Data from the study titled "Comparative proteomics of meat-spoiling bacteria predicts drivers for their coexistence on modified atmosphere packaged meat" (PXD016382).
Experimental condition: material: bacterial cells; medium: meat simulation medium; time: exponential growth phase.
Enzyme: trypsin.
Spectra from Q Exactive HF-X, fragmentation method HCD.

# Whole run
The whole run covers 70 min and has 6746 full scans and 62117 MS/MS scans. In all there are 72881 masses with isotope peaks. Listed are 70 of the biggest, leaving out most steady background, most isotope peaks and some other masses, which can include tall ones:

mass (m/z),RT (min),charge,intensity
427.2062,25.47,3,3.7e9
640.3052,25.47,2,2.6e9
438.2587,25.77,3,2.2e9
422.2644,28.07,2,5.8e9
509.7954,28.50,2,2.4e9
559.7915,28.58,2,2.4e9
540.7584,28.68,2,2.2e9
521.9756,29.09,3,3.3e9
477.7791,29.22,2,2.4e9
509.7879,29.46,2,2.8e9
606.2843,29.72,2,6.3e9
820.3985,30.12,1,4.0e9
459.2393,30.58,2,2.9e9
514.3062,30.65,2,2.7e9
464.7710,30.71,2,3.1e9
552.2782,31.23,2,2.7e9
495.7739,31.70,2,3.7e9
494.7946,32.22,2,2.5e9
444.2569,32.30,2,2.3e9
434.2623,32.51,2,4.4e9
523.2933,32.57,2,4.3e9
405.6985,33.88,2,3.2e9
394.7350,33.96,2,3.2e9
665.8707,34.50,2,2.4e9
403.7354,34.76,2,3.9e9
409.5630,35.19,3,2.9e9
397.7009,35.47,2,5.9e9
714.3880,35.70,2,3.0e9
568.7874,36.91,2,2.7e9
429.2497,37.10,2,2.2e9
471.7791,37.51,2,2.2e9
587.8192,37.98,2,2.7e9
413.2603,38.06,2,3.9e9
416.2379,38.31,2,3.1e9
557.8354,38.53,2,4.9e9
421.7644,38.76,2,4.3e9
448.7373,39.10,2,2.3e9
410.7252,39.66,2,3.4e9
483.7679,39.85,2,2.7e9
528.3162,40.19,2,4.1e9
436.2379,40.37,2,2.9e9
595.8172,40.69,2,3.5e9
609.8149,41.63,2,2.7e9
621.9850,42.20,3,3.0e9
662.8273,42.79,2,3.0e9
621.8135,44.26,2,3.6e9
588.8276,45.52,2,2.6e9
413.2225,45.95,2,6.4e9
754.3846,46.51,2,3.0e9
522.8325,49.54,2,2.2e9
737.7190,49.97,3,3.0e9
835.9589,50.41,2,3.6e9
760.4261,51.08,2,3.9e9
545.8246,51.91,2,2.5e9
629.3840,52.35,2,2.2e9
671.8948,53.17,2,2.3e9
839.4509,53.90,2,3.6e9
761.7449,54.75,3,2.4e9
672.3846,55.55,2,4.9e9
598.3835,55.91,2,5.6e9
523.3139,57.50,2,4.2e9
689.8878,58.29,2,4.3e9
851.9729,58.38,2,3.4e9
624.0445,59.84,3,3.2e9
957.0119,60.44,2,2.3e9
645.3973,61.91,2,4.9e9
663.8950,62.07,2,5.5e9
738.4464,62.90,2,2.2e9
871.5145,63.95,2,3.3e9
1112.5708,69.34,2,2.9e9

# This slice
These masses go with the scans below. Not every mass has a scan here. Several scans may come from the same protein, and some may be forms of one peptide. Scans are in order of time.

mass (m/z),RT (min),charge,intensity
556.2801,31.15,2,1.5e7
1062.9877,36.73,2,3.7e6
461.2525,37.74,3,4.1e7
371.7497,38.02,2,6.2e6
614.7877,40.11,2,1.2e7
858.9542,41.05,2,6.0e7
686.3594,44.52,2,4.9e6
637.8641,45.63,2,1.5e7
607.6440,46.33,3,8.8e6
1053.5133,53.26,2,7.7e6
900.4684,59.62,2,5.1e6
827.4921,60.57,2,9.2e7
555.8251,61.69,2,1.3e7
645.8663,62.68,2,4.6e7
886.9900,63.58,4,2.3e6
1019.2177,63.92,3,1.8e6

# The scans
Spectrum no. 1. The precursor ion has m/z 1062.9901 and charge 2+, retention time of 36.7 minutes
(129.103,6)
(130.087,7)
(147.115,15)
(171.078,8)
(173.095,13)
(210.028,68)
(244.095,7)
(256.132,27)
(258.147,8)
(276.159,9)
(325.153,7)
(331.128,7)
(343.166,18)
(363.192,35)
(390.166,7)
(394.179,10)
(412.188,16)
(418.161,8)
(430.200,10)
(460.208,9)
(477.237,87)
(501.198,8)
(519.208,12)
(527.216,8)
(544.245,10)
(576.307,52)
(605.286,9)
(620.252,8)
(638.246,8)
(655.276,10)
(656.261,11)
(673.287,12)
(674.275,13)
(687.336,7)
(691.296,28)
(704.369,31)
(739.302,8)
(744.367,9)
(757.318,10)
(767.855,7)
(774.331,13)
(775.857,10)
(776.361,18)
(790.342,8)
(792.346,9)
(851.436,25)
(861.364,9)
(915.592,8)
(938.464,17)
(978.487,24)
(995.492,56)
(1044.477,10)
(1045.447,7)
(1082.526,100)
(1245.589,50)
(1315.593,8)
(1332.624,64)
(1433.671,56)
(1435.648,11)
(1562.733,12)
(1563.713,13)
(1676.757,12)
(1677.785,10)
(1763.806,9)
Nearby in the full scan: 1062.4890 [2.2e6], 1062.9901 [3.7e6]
Hits:
1) ATTSSNETSYSGSFQVNSEK as its M+1 isotope (confidence 99%)
Fragment annotation:
(129.103,6) y1-H2O
(130.087,7) y1-NH3
(147.115,15) y1
(171.078,8) n/a
(173.095,13) b2
(210.028,68) n/a
(244.095,7) internal-NE
(256.132,27) b3-H2O
(258.147,8) y2-H2O
(276.159,9) y2
(325.153,7) n/a
(331.128,7) internal-SNE
(343.166,18) b4-H2O
(363.192,35) y3
(390.166,7) internal-TSSN
(394.179,10) n/a
(412.188,16) n/a
(418.161,8) internal-SSNE
(430.200,10) b5-H2O
(460.208,9) y4-NH3
(477.237,87) y4
(501.198,8) n/a
(519.208,12) n/a
(527.216,8) n/a
(544.245,10) b6-H2O
(576.307,52) y5
(605.286,9) n/a
(620.252,8) n/a
(638.246,8) n/a
(655.276,10) n/a
(656.261,11) n/a
(673.287,12) b7-H2O
(674.275,13) b7-NH3
(687.336,7) y6-NH3
(691.296,28) b7
(704.369,31) y6
(739.302,8) n/a
(744.367,9) n/a
(757.318,10) n/a
(767.855,7) n/a
(774.331,13) b8-H2O
(775.857,10) n/a
(776.361,18) n/a
(790.342,8) n/a
(792.346,9) b8
(851.436,25) y7
(861.364,9) b9-H2O
(915.592,8) n/a
(938.464,17) y8
(978.487,24) n/a
(995.492,56) y9
(1044.477,10) n/a
(1045.447,7) n/a
(1082.526,100) y10
(1245.589,50) y11
(1315.593,8) y12-NH3
(1332.624,64) y12
(1433.671,56) y13
(1435.648,11) n/a
(1562.733,12) n/a
(1563.713,13) n/a
(1676.757,12) y15
(1677.785,10) n/a
(1763.806,9) y16

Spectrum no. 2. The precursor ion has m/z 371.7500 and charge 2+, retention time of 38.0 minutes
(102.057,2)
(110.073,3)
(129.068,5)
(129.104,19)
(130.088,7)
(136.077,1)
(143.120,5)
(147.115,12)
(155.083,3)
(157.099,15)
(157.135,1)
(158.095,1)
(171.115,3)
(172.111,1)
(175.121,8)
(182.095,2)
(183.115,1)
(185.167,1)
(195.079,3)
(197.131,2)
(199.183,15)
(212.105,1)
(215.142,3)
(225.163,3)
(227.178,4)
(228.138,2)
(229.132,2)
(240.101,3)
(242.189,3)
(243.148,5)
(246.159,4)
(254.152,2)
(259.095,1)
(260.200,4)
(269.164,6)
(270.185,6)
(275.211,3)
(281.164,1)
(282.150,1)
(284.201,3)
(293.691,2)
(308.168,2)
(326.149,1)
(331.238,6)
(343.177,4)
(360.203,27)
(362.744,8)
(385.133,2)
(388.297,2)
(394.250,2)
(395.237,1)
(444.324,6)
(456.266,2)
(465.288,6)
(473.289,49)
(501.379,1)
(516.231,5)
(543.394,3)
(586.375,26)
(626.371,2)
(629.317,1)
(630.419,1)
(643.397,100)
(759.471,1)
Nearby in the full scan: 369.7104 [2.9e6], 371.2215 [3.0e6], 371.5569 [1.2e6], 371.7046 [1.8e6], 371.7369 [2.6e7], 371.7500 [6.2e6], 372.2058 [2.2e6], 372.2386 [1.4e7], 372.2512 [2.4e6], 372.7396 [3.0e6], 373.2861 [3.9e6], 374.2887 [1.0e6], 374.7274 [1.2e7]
Hits:
1) QAVLAIK (confidence 90%)
Fragment annotation:
(102.057,2) n/a
(110.073,3) n/a
(129.068,5) n/a
(129.104,19) y1-H2O
(130.088,7) y1-NH3
(136.077,1) n/a
(143.120,5) n/a
(147.115,12) y1
(155.083,3) n/a
(157.099,15) n/a
(157.135,1) n/a
(158.095,1) n/a
(171.115,3) n/a
(172.111,1) a2
(175.121,8) n/a
(182.095,2) b2-H2O
(183.115,1) n/a
(185.167,1) n/a
(195.079,3) n/a
(197.131,2) n/a
(199.183,15) n/a
(212.105,1) n/a
(215.142,3) n/a
(225.163,3) n/a
(227.178,4) n/a
(228.138,2) n/a
(229.132,2) n/a
(240.101,3) n/a
(242.189,3) y2-H2O
(243.148,5) n/a
(246.159,4) n/a
(254.152,2) n/a
(259.095,1) n/a
(260.200,4) y2
(269.164,6) n/a
(270.185,6) n/a
(275.211,3) n/a
(281.164,1) b3-H2O
(282.150,1) b3-NH3
(284.201,3) n/a
(293.691,2) n/a
(308.168,2) n/a
(326.149,1) n/a
(331.238,6) y3
(343.177,4) n/a
(360.203,27) n/a
(362.744,8) p-H2O++
(385.133,2) n/a
(388.297,2) n/a
(394.250,2) b4-H2O
(395.237,1) b4-NH3
(444.324,6) y4
(456.266,2) n/a
(465.288,6) b5-H2O
(473.289,49) n/a
(501.379,1) n/a
(516.231,5) n/a
(543.394,3) y5
(586.375,26) n/a
(626.371,2) n/a
(629.317,1) n/a
(630.419,1) n/a
(643.397,100) n/a
(759.471,1) n/a

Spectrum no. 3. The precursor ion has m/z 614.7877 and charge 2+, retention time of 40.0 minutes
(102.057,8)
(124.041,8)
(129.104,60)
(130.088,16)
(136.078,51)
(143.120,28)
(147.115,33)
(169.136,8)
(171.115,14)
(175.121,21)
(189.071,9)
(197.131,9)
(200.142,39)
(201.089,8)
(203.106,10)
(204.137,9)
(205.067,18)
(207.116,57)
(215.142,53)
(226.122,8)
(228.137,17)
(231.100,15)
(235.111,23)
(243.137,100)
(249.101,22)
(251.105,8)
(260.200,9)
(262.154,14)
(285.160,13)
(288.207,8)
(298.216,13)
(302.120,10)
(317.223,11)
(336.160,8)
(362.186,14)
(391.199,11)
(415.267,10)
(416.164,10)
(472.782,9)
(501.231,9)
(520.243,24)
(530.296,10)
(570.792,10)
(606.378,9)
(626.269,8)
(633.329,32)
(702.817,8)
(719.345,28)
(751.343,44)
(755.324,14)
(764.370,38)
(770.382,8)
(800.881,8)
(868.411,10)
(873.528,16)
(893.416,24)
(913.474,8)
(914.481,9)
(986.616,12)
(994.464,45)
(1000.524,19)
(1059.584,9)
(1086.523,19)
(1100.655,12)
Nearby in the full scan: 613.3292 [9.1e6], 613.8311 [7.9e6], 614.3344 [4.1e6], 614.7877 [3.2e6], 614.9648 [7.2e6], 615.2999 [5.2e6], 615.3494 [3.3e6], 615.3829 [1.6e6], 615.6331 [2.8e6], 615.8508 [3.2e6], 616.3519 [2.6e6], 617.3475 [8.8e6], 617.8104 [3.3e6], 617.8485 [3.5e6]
Hits:
1) AYTEMLEESR (confidence 99%)
Fragment annotation:
(102.057,8) immonium E
(124.041,8) n/a
(129.104,60) n/a
(130.088,16) n/a
(136.078,51) immonium Y
(143.120,28) n/a
(147.115,33) n/a
(169.136,8) n/a
(171.115,14) n/a
(175.121,21) y1
(189.071,9) n/a
(197.131,9) n/a
(200.142,39) n/a
(201.089,8) n/a
(203.106,10) n/a
(204.137,9) n/a
(205.067,18) n/a
(207.116,57) a2
(215.142,53) n/a
(226.122,8) n/a
(228.137,17) n/a
(231.100,15) n/a
(235.111,23) b2
(243.137,100) n/a
(249.101,22) n/a
(251.105,8) n/a
(260.200,9) n/a
(262.154,14) y2
(285.160,13) n/a
(288.207,8) n/a
(298.216,13) n/a
(302.120,10) n/a
(317.223,11) n/a
(336.160,8) b3
(362.186,14) n/a
(391.199,11) y3
(415.267,10) n/a
(416.164,10) n/a
(472.782,9) n/a
(501.231,9) n/a
(520.243,24) y4
(530.296,10) n/a
(570.792,10) n/a
(606.378,9) n/a
(626.269,8) n/a
(633.329,32) y5
(702.817,8) n/a
(719.345,28) n/a
(751.343,44) n/a
(755.324,14) n/a
(764.370,38) y6
(770.382,8) n/a
(800.881,8) n/a
(868.411,10) n/a
(873.528,16) n/a
(893.416,24) y7
(913.474,8) n/a
(914.481,9) n/a
(986.616,12) n/a
(994.464,45) y8
(1000.524,19) n/a
(1059.584,9) n/a
(1086.523,19) n/a
(1100.655,12) n/a

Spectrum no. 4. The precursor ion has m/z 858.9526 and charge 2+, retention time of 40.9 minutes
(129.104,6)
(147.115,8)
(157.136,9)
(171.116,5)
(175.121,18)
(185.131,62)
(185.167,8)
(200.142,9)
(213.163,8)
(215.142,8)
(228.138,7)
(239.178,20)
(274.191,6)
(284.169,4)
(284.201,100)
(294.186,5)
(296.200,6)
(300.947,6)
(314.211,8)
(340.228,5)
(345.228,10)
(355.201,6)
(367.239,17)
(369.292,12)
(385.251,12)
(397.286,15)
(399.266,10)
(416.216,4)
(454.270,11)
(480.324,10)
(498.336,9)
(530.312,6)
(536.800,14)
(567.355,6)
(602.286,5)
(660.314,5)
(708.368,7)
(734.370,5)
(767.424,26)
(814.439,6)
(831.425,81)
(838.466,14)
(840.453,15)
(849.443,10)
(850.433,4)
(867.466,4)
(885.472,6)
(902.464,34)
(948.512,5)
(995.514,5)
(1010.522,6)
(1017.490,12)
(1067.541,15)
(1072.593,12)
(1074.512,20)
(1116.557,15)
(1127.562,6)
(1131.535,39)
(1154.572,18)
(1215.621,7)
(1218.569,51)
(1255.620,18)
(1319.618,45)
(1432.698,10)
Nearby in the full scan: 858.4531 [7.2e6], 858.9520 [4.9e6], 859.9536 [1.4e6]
Hits: none found

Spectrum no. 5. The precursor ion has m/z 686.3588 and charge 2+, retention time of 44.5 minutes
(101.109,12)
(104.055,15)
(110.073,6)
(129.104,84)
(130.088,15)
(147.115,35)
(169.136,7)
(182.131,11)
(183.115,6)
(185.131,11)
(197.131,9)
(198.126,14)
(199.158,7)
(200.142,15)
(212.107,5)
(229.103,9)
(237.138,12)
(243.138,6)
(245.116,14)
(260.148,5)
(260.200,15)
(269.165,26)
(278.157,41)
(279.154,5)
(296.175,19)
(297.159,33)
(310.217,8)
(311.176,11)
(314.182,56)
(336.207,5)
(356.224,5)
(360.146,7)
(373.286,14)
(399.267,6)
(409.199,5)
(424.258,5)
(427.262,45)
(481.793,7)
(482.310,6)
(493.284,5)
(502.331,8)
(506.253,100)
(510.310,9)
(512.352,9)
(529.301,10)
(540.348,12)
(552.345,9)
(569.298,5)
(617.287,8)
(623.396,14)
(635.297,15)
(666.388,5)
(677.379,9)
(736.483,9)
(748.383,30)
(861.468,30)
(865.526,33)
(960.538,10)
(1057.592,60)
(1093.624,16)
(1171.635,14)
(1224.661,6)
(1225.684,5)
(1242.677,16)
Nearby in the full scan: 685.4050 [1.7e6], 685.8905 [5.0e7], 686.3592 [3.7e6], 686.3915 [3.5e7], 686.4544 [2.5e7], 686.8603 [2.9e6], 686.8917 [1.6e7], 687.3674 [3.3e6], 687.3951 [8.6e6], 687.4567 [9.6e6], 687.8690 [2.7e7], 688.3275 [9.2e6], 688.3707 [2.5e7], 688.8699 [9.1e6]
Hits:
1) VHVEPSDIHLPE (confidence 45%)
2) other (confidence 55%)
Fragment annotation:
(101.109,12) n/a
(104.055,15) n/a
(110.073,6) immonium H
(129.104,84) n/a
(130.088,15) n/a
(147.115,35) n/a
(169.136,7) n/a
(182.131,11) n/a
(183.115,6) n/a
(185.131,11) n/a
(197.131,9) n/a
(198.126,14) n/a
(199.158,7) n/a
(200.142,15) n/a
(212.107,5) n/a
(229.103,9) n/a
(237.138,12) b2
(243.138,6) n/a
(245.116,14) y2
(260.148,5) n/a
(260.200,15) n/a
(269.165,26) n/a
(278.157,41) n/a
(279.154,5) n/a
(296.175,19) n/a
(297.159,33) n/a
(310.217,8) n/a
(311.176,11) n/a
(314.182,56) n/a
(336.207,5) b3
(356.224,5) n/a
(360.146,7) n/a
(373.286,14) n/a
(399.267,6) n/a
(409.199,5) n/a
(424.258,5) n/a
(427.262,45) n/a
(481.793,7) n/a
(482.310,6) n/a
(493.284,5) n/a
(502.331,8) n/a
(506.253,100) n/a
(510.310,9) n/a
(512.352,9) n/a
(529.301,10) n/a
(540.348,12) n/a
(552.345,9) n/a
(569.298,5) n/a
(617.287,8) n/a
(623.396,14) n/a
(635.297,15) n/a
(666.388,5) n/a
(677.379,9) n/a
(736.483,9) n/a
(748.383,30) n/a
(861.468,30) n/a
(865.526,33) n/a
(960.538,10) n/a
(1057.592,60) n/a
(1093.624,16) n/a
(1171.635,14) n/a
(1224.661,6) b11
(1225.684,5) n/a
(1242.677,16) n/a

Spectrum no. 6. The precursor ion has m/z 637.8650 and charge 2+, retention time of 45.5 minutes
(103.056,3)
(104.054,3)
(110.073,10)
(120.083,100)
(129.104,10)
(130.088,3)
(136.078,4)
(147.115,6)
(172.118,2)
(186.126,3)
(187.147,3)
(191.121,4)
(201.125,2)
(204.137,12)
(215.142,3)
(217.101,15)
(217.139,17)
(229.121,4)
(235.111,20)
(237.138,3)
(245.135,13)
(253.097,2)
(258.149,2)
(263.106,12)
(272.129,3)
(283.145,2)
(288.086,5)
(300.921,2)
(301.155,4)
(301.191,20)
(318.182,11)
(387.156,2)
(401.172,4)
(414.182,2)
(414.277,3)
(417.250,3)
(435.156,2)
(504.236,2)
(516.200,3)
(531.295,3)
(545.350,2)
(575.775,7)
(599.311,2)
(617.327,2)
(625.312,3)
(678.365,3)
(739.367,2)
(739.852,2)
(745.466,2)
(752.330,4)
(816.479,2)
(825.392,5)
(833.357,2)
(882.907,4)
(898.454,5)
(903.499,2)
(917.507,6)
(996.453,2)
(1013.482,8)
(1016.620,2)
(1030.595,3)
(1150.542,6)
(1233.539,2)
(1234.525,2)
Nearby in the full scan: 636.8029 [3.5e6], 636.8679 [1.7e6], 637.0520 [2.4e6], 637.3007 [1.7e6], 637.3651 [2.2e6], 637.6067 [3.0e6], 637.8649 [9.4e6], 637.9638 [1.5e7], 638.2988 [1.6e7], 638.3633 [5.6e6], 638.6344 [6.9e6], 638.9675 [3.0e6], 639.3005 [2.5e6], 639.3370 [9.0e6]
Hits:
1) MLITTTEAIPGK (confidence 99%)
Fragment annotation:
(103.056,3) n/a
(104.054,3) immonium M
(110.073,10) n/a
(120.083,100) n/a
(129.104,10) y1-H2O
(130.088,3) y1-NH3
(136.078,4) n/a
(147.115,6) y1
(172.118,2) n/a
(186.126,3) y2-H2O
(187.147,3) n/a
(191.121,4) n/a
(201.125,2) n/a
(204.137,12) y2
(215.142,3) n/a
(217.101,15) n/a
(217.139,17) a2
(229.121,4) n/a
(235.111,20) n/a
(237.138,3) n/a
(245.135,13) b2
(253.097,2) n/a
(258.149,2) n/a
(263.106,12) n/a
(272.129,3) n/a
(283.145,2) n/a
(288.086,5) n/a
(300.921,2) n/a
(301.155,4) n/a
(301.191,20) y3
(318.182,11) n/a
(387.156,2) n/a
(401.172,4) n/a
(414.182,2) n/a
(414.277,3) y4
(417.250,3) n/a
(435.156,2) n/a
(504.236,2) n/a
(516.200,3) n/a
(531.295,3) n/a
(545.350,2) n/a
(575.775,7) n/a
(599.311,2) n/a
(617.327,2) n/a
(625.312,3) n/a
(678.365,3) n/a
(739.367,2) n/a
(739.852,2) n/a
(745.466,2) n/a
(752.330,4) n/a
(816.479,2) n/a
(825.392,5) n/a
(833.357,2) n/a
(882.907,4) n/a
(898.454,5) n/a
(903.499,2) n/a
(917.507,6) y9
(996.453,2) n/a
(1013.482,8) n/a
(1016.620,2) n/a
(1030.595,3) y10
(1150.542,6) n/a
(1233.539,2) n/a
(1234.525,2) n/a
Apparently also in the isolation window: FDGDVEVHDGYFNVNGK/3 at m/z 637.96, with b2 263.106, y3 318.182, y4 417.250, b4 435.156, y5 531.295, y6 678.365, y8 898.454, y9 1013.482, y10 1150.542, b11 1234.525

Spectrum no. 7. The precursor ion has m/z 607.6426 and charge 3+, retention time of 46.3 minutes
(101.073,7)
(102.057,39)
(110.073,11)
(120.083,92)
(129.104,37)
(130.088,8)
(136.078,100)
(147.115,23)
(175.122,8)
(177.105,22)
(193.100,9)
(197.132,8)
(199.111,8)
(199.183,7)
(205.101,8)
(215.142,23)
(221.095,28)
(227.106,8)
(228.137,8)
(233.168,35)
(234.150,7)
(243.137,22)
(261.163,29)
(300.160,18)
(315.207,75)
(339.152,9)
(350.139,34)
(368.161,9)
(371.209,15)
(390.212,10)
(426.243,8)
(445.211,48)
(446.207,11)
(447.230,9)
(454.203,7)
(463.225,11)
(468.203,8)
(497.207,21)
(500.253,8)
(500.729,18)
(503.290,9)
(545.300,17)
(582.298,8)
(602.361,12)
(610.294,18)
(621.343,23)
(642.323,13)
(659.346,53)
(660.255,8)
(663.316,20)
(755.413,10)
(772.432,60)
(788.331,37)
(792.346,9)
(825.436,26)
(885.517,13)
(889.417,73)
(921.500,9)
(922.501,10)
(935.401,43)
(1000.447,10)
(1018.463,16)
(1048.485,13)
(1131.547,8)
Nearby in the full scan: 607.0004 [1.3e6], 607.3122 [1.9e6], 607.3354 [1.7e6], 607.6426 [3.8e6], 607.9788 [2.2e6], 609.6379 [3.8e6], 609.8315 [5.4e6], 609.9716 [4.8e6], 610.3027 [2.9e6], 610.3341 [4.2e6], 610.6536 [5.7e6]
Hits: unassigned

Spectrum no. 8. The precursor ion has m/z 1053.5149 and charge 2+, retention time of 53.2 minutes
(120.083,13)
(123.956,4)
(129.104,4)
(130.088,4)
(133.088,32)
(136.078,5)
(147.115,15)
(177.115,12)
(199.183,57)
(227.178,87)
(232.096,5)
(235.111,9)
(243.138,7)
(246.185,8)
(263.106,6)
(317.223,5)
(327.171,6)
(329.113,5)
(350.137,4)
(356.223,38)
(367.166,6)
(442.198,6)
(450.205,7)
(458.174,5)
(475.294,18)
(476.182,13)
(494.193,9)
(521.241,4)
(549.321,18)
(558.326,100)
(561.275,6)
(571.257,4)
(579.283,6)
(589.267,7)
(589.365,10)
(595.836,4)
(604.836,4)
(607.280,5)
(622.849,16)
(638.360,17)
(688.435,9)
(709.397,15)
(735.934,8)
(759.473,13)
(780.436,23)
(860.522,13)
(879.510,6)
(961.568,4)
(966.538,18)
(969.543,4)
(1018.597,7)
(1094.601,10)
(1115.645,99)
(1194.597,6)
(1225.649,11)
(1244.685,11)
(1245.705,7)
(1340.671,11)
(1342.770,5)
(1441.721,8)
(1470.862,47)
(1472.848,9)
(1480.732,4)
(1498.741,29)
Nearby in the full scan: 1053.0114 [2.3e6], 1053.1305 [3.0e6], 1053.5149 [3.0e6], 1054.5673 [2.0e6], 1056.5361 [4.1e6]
Hits:
1) FDSGSIGTDMQSVAAYGTAVK as its M+1 isotope (confidence 99%)
Fragment annotation:
(120.083,13) immonium F
(123.956,4) n/a
(129.104,4) y1-H2O
(130.088,4) y1-NH3
(133.088,32) n/a
(136.078,5) immonium Y
(147.115,15) y1
(177.115,12) n/a
(199.183,57) n/a
(227.178,87) n/a
(232.096,5) internal-SGS
(235.111,9) a2
(243.138,7) n/a
(246.185,8) y2
(263.106,6) b2
(317.223,5) y3
(327.171,6) n/a
(329.113,5) n/a
(350.137,4) b3
(356.223,38) n/a
(367.166,6) n/a
(442.198,6) n/a
(450.205,7) n/a
(458.174,5) n/a
(475.294,18) y5
(476.182,13) b5-H2O
(494.193,9) b5
(521.241,4) n/a
(549.321,18) n/a
(558.326,100) n/a
(561.275,6) n/a
(571.257,4) n/a
(579.283,6) a6
(589.267,7) b6-H2O
(589.365,10) n/a
(595.836,4) n/a
(604.836,4) n/a
(607.280,5) b6
(622.849,16) n/a
(638.360,17) y6
(688.435,9) n/a
(709.397,15) y7
(735.934,8) n/a
(759.473,13) n/a
(780.436,23) y8
(860.522,13) n/a
(879.510,6) y9
(961.568,4) n/a
(966.538,18) y10
(969.543,4) n/a
(1018.597,7) n/a
(1094.601,10) y11
(1115.645,99) n/a
(1194.597,6) n/a
(1225.649,11) y12
(1244.685,11) n/a
(1245.705,7) n/a
(1340.671,11) y13
(1342.770,5) n/a
(1441.721,8) y14
(1470.862,47) n/a
(1472.848,9) n/a
(1480.732,4) y15-H2O
(1498.741,29) y15

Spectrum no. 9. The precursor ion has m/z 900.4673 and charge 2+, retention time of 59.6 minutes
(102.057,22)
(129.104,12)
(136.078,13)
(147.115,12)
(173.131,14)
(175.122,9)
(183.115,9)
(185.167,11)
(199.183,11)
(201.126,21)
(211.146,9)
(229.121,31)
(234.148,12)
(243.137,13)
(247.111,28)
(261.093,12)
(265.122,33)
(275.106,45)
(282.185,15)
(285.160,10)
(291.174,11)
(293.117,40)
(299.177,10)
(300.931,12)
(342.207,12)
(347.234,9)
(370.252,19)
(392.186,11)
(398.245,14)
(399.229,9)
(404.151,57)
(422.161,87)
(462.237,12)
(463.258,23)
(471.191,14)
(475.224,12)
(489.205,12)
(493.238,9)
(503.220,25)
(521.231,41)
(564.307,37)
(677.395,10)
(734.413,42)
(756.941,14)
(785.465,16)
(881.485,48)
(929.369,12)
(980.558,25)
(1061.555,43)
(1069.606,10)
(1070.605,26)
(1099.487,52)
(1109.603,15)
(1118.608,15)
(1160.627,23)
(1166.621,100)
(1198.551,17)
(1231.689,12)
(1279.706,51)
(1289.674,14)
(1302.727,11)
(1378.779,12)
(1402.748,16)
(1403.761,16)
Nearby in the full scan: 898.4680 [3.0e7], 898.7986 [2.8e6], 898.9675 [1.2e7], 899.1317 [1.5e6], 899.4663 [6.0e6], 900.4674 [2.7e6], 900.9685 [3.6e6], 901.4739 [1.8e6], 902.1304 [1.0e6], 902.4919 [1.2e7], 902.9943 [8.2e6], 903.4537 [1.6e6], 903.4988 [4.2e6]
Hits:
1) EYEVIGEVFGLTTQSK (confidence 99%)
Fragment annotation:
(102.057,22) a1
(129.104,12) y1-H2O
(136.078,13) immonium Y
(147.115,12) y1
(173.131,14) n/a
(175.122,9) n/a
(183.115,9) n/a
(185.167,11) n/a
(199.183,11) n/a
(201.126,21) internal-EV-CO
(211.146,9) n/a
(229.121,31) internal-EV
(234.148,12) y2
(243.137,13) n/a
(247.111,28) n/a
(261.093,12) n/a
(265.122,33) a2
(275.106,45) b2-H2O
(282.185,15) n/a
(285.160,10) n/a
(291.174,11) n/a
(293.117,40) b2
(299.177,10) n/a
(300.931,12) n/a
(342.207,12) internal-EVI
(347.234,9) n/a
(370.252,19) n/a
(392.186,11) internal-YEV
(398.245,14) n/a
(399.229,9) internal-EVIG
(404.151,57) b3-H2O
(422.161,87) b3
(462.237,12) n/a
(463.258,23) y4
(471.191,14) n/a
(475.224,12) n/a
(489.205,12) n/a
(493.238,9) a4
(503.220,25) b4-H2O
(521.231,41) b4
(564.307,37) y5
(677.395,10) y6
(734.413,42) y7
(756.941,14) n/a
(785.465,16) n/a
(881.485,48) y8
(929.369,12) n/a
(980.558,25) y9
(1061.555,43) n/a
(1069.606,10) n/a
(1070.605,26) n/a
(1099.487,52) n/a
(1109.603,15) y10
(1118.608,15) n/a
(1160.627,23) n/a
(1166.621,100) y11
(1198.551,17) n/a
(1231.689,12) n/a
(1279.706,51) y12
(1289.674,14) n/a
(1302.727,11) n/a
(1378.779,12) y13
(1402.748,16) n/a
(1403.761,16) n/a
Apparently also in the isolation window: LGAGVLEVGGLC(+57.02)VIGTER/2 at m/z 900.50, with y1 175.122, b4 299.177, b5 398.245, y4 462.237, y10 1061.555, y11 1160.627, y12 1289.674, y13 1402.748

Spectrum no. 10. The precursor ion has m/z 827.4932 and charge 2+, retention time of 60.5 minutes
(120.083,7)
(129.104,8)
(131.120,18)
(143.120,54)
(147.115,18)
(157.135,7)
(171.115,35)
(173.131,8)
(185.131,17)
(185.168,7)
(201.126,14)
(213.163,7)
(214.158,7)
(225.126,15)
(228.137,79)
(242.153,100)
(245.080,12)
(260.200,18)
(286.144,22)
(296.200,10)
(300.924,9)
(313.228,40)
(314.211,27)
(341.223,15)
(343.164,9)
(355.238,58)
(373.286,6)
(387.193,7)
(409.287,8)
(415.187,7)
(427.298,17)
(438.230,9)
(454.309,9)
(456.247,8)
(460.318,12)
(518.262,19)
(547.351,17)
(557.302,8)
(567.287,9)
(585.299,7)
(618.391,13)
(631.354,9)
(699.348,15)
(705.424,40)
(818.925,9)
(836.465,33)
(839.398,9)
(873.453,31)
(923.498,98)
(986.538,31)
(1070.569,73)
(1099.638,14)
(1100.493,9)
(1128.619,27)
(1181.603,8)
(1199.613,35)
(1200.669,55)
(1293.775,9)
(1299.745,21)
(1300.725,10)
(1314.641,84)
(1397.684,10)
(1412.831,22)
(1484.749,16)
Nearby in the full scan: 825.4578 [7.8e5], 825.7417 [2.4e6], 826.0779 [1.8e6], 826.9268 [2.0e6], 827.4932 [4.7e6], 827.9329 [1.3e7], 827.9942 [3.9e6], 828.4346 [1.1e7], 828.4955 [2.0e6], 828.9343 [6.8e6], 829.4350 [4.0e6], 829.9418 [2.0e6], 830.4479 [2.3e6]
Hits:
1) LQLVTLINQLNQEK (confidence 99%)
Fragment annotation:
(120.083,7) n/a
(129.104,8) y1-H2O
(131.120,18) n/a
(143.120,54) n/a
(147.115,18) y1
(157.135,7) n/a
(171.115,35) n/a
(173.131,8) n/a
(185.131,17) n/a
(185.168,7) n/a
(201.126,14) n/a
(213.163,7) n/a
(214.158,7) a2
(225.126,15) b2-NH3
(228.137,79) n/a
(242.153,100) b2
(245.080,12) n/a
(260.200,18) n/a
(286.144,22) n/a
(296.200,10) internal-LVT-H2O
(300.924,9) n/a
(313.228,40) n/a
(314.211,27) internal-LVT
(341.223,15) internal-QLV
(343.164,9) n/a
(355.238,58) b3
(373.286,6) n/a
(387.193,7) y3-NH3
(409.287,8) n/a
(415.187,7) n/a
(427.298,17) internal-LVTL
(438.230,9) n/a
(454.309,9) b4
(456.247,8) n/a
(460.318,12) n/a
(518.262,19) y4
(547.351,17) n/a
(557.302,8) n/a
(567.287,9) n/a
(585.299,7) n/a
(618.391,13) n/a
(631.354,9) y5
(699.348,15) n/a
(705.424,40) n/a
(818.925,9) n/a
(836.465,33) n/a
(839.398,9) n/a
(873.453,31) y7
(923.498,98) n/a
(986.538,31) y8
(1070.569,73) n/a
(1099.638,14) n/a
(1100.493,9) n/a
(1128.619,27) n/a
(1181.603,8) n/a
(1199.613,35) n/a
(1200.669,55) y10
(1293.775,9) n/a
(1299.745,21) y11
(1300.725,10) n/a
(1314.641,84) n/a
(1397.684,10) n/a
(1412.831,22) y12
(1484.749,16) n/a

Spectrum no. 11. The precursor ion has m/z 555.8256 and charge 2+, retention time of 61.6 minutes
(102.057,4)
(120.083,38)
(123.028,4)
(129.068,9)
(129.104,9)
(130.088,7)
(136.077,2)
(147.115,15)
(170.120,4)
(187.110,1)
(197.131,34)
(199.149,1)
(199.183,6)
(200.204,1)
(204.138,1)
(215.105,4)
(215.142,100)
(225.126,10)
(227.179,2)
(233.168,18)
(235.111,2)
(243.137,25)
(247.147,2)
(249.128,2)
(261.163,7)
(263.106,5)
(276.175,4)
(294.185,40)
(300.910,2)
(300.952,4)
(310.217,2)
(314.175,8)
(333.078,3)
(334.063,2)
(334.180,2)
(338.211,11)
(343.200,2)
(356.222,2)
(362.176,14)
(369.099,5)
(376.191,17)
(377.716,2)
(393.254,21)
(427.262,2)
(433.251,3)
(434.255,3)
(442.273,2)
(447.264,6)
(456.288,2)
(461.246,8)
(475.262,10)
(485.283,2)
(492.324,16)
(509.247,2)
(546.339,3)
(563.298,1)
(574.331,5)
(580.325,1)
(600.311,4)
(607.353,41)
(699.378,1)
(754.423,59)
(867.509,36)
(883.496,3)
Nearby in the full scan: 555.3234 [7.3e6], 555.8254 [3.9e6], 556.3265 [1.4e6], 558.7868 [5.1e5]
Hits:
1) EILFDVVFK as its M+1 isotope (confidence 99%)
Fragment annotation:
(102.057,4) a1
(120.083,38) immonium F
(123.028,4) n/a
(129.068,9) n/a
(129.104,9) y1-H2O
(130.088,7) y1-NH3
(136.077,2) n/a
(147.115,15) y1
(170.120,4) n/a
(187.110,1) internal-DV-CO
(197.131,34) n/a
(199.149,1) internal-VV
(199.183,6) internal-IL-CO
(200.204,1) n/a
(204.138,1) n/a
(215.105,4) internal-DV
(215.142,100) a2
(225.126,10) b2-H2O
(227.179,2) internal-IL
(233.168,18) internal-LF-CO
(235.111,2) internal-FD-CO
(243.137,25) b2
(247.147,2) internal-VF
(249.128,2) n/a
(261.163,7) internal-LF
(263.106,5) internal-FD
(276.175,4) y2-H2O
(294.185,40) y2
(300.910,2) n/a
(300.952,4) n/a
(310.217,2) n/a
(314.175,8) internal-DVV
(333.078,3) n/a
(334.063,2) n/a
(334.180,2) n/a
(338.211,11) b3-H2O
(343.200,2) n/a
(356.222,2) b3
(362.176,14) internal-FDV
(369.099,5) n/a
(376.191,17) internal-LFD
(377.716,2) y6++
(393.254,21) y3
(427.262,2) n/a
(433.251,3) n/a
(434.255,3) y7++
(442.273,2) n/a
(447.264,6) n/a
(456.288,2) n/a
(461.246,8) internal-FDVV
(475.262,10) internal-LFDV
(485.283,2) b4-H2O
(492.324,16) y4
(509.247,2) n/a
(546.339,3) n/a
(563.298,1) n/a
(574.331,5) n/a
(580.325,1) n/a
(600.311,4) b5-H2O
(607.353,41) y5
(699.378,1) b6-H2O
(754.423,59) y6
(867.509,36) y7
(883.496,3) n/a

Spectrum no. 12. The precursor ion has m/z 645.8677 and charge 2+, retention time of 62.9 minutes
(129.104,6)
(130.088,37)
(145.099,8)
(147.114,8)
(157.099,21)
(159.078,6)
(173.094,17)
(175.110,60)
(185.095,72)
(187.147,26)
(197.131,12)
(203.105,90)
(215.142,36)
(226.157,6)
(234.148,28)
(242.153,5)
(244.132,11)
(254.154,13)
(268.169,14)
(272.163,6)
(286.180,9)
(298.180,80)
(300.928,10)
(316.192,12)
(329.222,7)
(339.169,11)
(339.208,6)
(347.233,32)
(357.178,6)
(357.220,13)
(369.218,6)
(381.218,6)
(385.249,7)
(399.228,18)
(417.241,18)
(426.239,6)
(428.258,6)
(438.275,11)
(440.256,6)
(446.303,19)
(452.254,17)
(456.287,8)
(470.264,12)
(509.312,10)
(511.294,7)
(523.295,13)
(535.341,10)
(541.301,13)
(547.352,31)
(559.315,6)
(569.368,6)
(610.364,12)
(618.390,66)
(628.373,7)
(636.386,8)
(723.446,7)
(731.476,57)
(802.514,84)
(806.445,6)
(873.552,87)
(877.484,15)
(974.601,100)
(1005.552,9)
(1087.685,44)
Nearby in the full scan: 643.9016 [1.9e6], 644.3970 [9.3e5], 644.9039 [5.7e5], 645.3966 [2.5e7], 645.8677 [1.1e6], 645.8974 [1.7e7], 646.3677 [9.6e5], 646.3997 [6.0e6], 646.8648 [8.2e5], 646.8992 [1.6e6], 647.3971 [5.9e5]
Hits:
1) TAIQAFEELLR (confidence 90%)
Fragment annotation:
(129.104,6) n/a
(130.088,37) n/a
(145.099,8) a2
(147.114,8) n/a
(157.099,21) n/a
(159.078,6) n/a
(173.094,17) b2
(175.110,60) n/a
(185.095,72) n/a
(187.147,26) n/a
(197.131,12) n/a
(203.105,90) n/a
(215.142,36) n/a
(226.157,6) n/a
(234.148,28) n/a
(242.153,5) n/a
(244.132,11) n/a
(254.154,13) n/a
(268.169,14) b3-H2O
(272.163,6) n/a
(286.180,9) b3
(298.180,80) n/a
(300.928,10) n/a
(316.192,12) n/a
(329.222,7) n/a
(339.169,11) n/a
(339.208,6) n/a
(347.233,32) n/a
(357.178,6) n/a
(357.220,13) n/a
(369.218,6) n/a
(381.218,6) n/a
(385.249,7) n/a
(399.228,18) n/a
(417.241,18) n/a
(426.239,6) n/a
(428.258,6) n/a
(438.275,11) n/a
(440.256,6) n/a
(446.303,19) n/a
(452.254,17) n/a
(456.287,8) n/a
(470.264,12) n/a
(509.312,10) n/a
(511.294,7) n/a
(523.295,13) n/a
(535.341,10) n/a
(541.301,13) n/a
(547.352,31) n/a
(559.315,6) n/a
(569.368,6) n/a
(610.364,12) n/a
(618.390,66) n/a
(628.373,7) n/a
(636.386,8) n/a
(723.446,7) n/a
(731.476,57) n/a
(802.514,84) n/a
(806.445,6) y6
(873.552,87) n/a
(877.484,15) y7
(974.601,100) n/a
(1005.552,9) y8
(1087.685,44) n/a
Apparently also in the isolation window: TTLTAAIATVLSK/2 at m/z 645.40, with y1 147.114, b2 203.105, y2 234.148, b3 316.192, y3 347.233, b4 417.241, y4 446.303, y5 547.352, b6 559.315, y6 618.390, y7 731.476, y8 802.514, y9 873.552, y10 974.601, y11 1087.685

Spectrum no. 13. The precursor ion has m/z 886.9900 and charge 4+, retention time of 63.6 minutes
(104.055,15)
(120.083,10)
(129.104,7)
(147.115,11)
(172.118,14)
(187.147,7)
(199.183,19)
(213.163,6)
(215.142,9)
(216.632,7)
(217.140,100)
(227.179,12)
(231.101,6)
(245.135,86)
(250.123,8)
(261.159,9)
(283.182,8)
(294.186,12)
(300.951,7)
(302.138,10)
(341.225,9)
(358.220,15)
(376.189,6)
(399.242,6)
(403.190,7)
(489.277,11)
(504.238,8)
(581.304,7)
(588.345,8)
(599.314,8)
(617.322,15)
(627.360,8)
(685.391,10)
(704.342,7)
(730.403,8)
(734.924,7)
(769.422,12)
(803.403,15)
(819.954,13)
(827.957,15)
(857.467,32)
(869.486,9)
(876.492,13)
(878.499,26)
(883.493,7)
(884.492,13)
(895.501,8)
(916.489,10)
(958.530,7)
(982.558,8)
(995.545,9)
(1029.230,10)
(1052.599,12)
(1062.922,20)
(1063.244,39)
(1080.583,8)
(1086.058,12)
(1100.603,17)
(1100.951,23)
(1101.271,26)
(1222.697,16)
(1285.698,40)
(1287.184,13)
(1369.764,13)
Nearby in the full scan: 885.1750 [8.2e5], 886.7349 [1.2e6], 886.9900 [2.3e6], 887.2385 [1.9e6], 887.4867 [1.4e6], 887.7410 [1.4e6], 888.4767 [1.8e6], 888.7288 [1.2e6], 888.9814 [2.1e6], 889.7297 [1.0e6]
Hits:
1) MLITTTEAIPGKEYEVIGEVFGLTTQSKNVFK as its M+1 isotope (confidence 90%)
Fragment annotation:
(104.055,15) immonium M
(120.083,10) immonium F
(129.104,7) y1-H2O
(147.115,11) y1
(172.118,14) n/a
(187.147,7) internal-IT-CO
(199.183,19) internal-LI-CO
(213.163,6) internal-VI
(215.142,9) internal-IT
(216.632,7) n/a
(217.140,100) a2
(227.179,12) internal-LI
(231.101,6) internal-TE
(245.135,86) b2
(250.123,8) n/a
(261.159,9) n/a
(283.182,8) internal-PGK
(294.186,12) y2
(300.951,7) n/a
(302.138,10) internal-TEA
(341.225,9) n/a
(358.220,15) b3
(376.189,6) internal-EVF
(399.242,6) n/a
(403.190,7) internal-TTEA
(489.277,11) n/a
(504.238,8) n/a
(581.304,7) n/a
(588.345,8) n/a
(599.314,8) n/a
(617.322,15) n/a
(627.360,8) n/a
(685.391,10) y12++
(704.342,7) n/a
(730.403,8) n/a
(734.924,7) y13++
(769.422,12) n/a
(803.403,15) n/a
(819.954,13) n/a
(827.957,15) y15++
(857.467,32) y23+++
(869.486,9) n/a
(876.492,13) n/a
(878.499,26) n/a
(883.493,7) n/a
(884.492,13) y16++
(895.501,8) n/a
(916.489,10) n/a
(958.530,7) n/a
(982.558,8) n/a
(995.545,9) y27+++
(1029.230,10) y28+++
(1052.599,12) y9
(1062.922,20) n/a
(1063.244,39) n/a
(1080.583,8) n/a
(1086.058,12) n/a
(1100.603,17) y30+++
(1100.951,23) n/a
(1101.271,26) n/a
(1222.697,16) y11
(1285.698,40) y23++
(1287.184,13) n/a
(1369.764,13) y12

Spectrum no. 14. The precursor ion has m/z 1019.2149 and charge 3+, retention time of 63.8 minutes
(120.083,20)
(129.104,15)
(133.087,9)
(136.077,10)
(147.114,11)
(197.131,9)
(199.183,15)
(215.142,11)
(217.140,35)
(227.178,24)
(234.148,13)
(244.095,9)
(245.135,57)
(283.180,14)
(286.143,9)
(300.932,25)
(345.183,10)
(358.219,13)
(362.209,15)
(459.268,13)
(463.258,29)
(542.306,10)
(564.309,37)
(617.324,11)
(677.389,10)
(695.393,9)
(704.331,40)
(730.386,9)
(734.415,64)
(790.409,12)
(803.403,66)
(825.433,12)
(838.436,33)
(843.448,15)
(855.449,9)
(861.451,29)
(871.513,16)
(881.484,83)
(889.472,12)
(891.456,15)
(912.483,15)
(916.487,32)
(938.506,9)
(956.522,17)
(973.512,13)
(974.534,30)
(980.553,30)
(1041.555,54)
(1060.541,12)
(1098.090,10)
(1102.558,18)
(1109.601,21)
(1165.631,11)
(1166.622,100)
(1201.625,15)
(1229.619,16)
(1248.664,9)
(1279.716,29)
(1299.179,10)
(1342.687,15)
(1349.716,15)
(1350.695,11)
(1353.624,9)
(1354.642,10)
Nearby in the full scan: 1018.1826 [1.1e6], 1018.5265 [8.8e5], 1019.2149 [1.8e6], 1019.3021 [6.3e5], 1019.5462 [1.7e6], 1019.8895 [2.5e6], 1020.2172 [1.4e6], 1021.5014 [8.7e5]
Relative to scan 9, this peptide measures about 1255.70 Da heavier. Shared peaks include scan 9's y5, y6, y7, y8, y9, y10, y11 and y12.
Hits:
1) MLITTTEAIPGKEYEVIGEVFGLTTQSK (confidence 99%)
Fragment annotation:
(120.083,20) immonium F
(129.104,15) y1-H2O
(133.087,9) n/a
(136.077,10) immonium Y
(147.114,11) y1
(197.131,9) internal-IT-H2O
(199.183,15) internal-LI-CO
(215.142,11) internal-IT
(217.140,35) a2
(227.178,24) internal-LI
(234.148,13) y2
(244.095,9) n/a
(245.135,57) b2
(283.180,14) internal-PGK
(286.143,9) internal-GEV
(300.932,25) n/a
(345.183,10) y3-NH3
(358.219,13) b3
(362.209,15) y3
(459.268,13) b4
(463.258,29) y4
(542.306,10) b5-H2O
(564.309,37) y5
(617.324,11) n/a
(677.389,10) y6
(695.393,9) n/a
(704.331,40) internal-PGKEYE
(730.386,9) n/a
(734.415,64) y7
(790.409,12) b7
(803.403,66) n/a
(825.433,12) n/a
(838.436,33) n/a
(843.448,15) b8-H2O
(855.449,9) n/a
(861.451,29) b8
(871.513,16) n/a
(881.484,83) y8
(889.472,12) n/a
(891.456,15) y16-H2O++
(912.483,15) n/a
(916.487,32) n/a
(938.506,9) n/a
(956.522,17) b9-H2O
(973.512,13) n/a
(974.534,30) b9
(980.553,30) y9
(1041.555,54) y19++
(1060.541,12) n/a
(1098.090,10) y20++
(1102.558,18) n/a
(1109.601,21) y10
(1165.631,11) n/a
(1166.622,100) y11
(1201.625,15) n/a
(1229.619,16) n/a
(1248.664,9) y23++
(1279.716,29) y12
(1299.179,10) y24++
(1342.687,15) n/a
(1349.716,15) y25++
(1350.695,11) n/a
(1353.624,9) n/a
(1354.642,10) n/a

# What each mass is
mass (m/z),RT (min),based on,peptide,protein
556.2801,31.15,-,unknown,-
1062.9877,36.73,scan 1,ATTSSNETSYSGSFQVNSEK as its M+1 isotope,Uncharacterized protein (A0A2R8A172)
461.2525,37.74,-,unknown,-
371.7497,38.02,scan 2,QAVLAIK,Cation transporter (A0A5F0N1T3)
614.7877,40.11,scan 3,AYTEMLEESR,UPF0145 protein CKN69_04505 (A0A2R8A3N5)
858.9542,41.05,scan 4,unknown,-
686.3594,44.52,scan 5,VHVEPSDIHLPE (only a guess),"Cation transporter (A0A5F0N1T3), if the peptide is right"
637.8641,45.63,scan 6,MLITTTEAIPGK,UPF0145 protein CKN69_04505 (A0A2R8A3N5)
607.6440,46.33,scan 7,unknown,-
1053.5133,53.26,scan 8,FDSGSIGTDMQSVAAYGTAVK as its M+1 isotope,UPF0145 protein CKN69_04505 (A0A2R8A3N5)
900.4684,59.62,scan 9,EYEVIGEVFGLTTQSK,UPF0145 protein CKN69_04505 (A0A2R8A3N5)
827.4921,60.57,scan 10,LQLVTLINQLNQEK,Uncharacterized protein (A0A2R8A172)
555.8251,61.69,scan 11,EILFDVVFK as its M+1 isotope,Uncharacterized protein (A0A2R8A172)
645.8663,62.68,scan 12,TAIQAFEELLR,Uncharacterized protein (A0A2R8A172)
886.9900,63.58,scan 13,MLITTTEAIPGKEYEVIGEVFGLTTQSKNVFK as its M+1 isotope,UPF0145 protein CKN69_04505 (A0A2R8A3N5)
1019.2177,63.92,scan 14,MLITTTEAIPGKEYEVIGEVFGLTTQSK,UPF0145 protein CKN69_04505 (A0A2R8A3N5)

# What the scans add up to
- Scans 1, 10, 11 and 12: 4 peptides of Uncharacterized protein (CKN69_10700, A0A2R8A172). These scans cover residues 2-12, 21-49 and 74-87 of its 139 residues.
- Scans 3, 6, 8, 9, 13 and 14: 6 peptides of UPF0145 protein CKN69_04505 (CKN69_04505, A0A2R8A3N5). These scans cover residues 1-32, 48-57 and 81-101 of its 103 residues.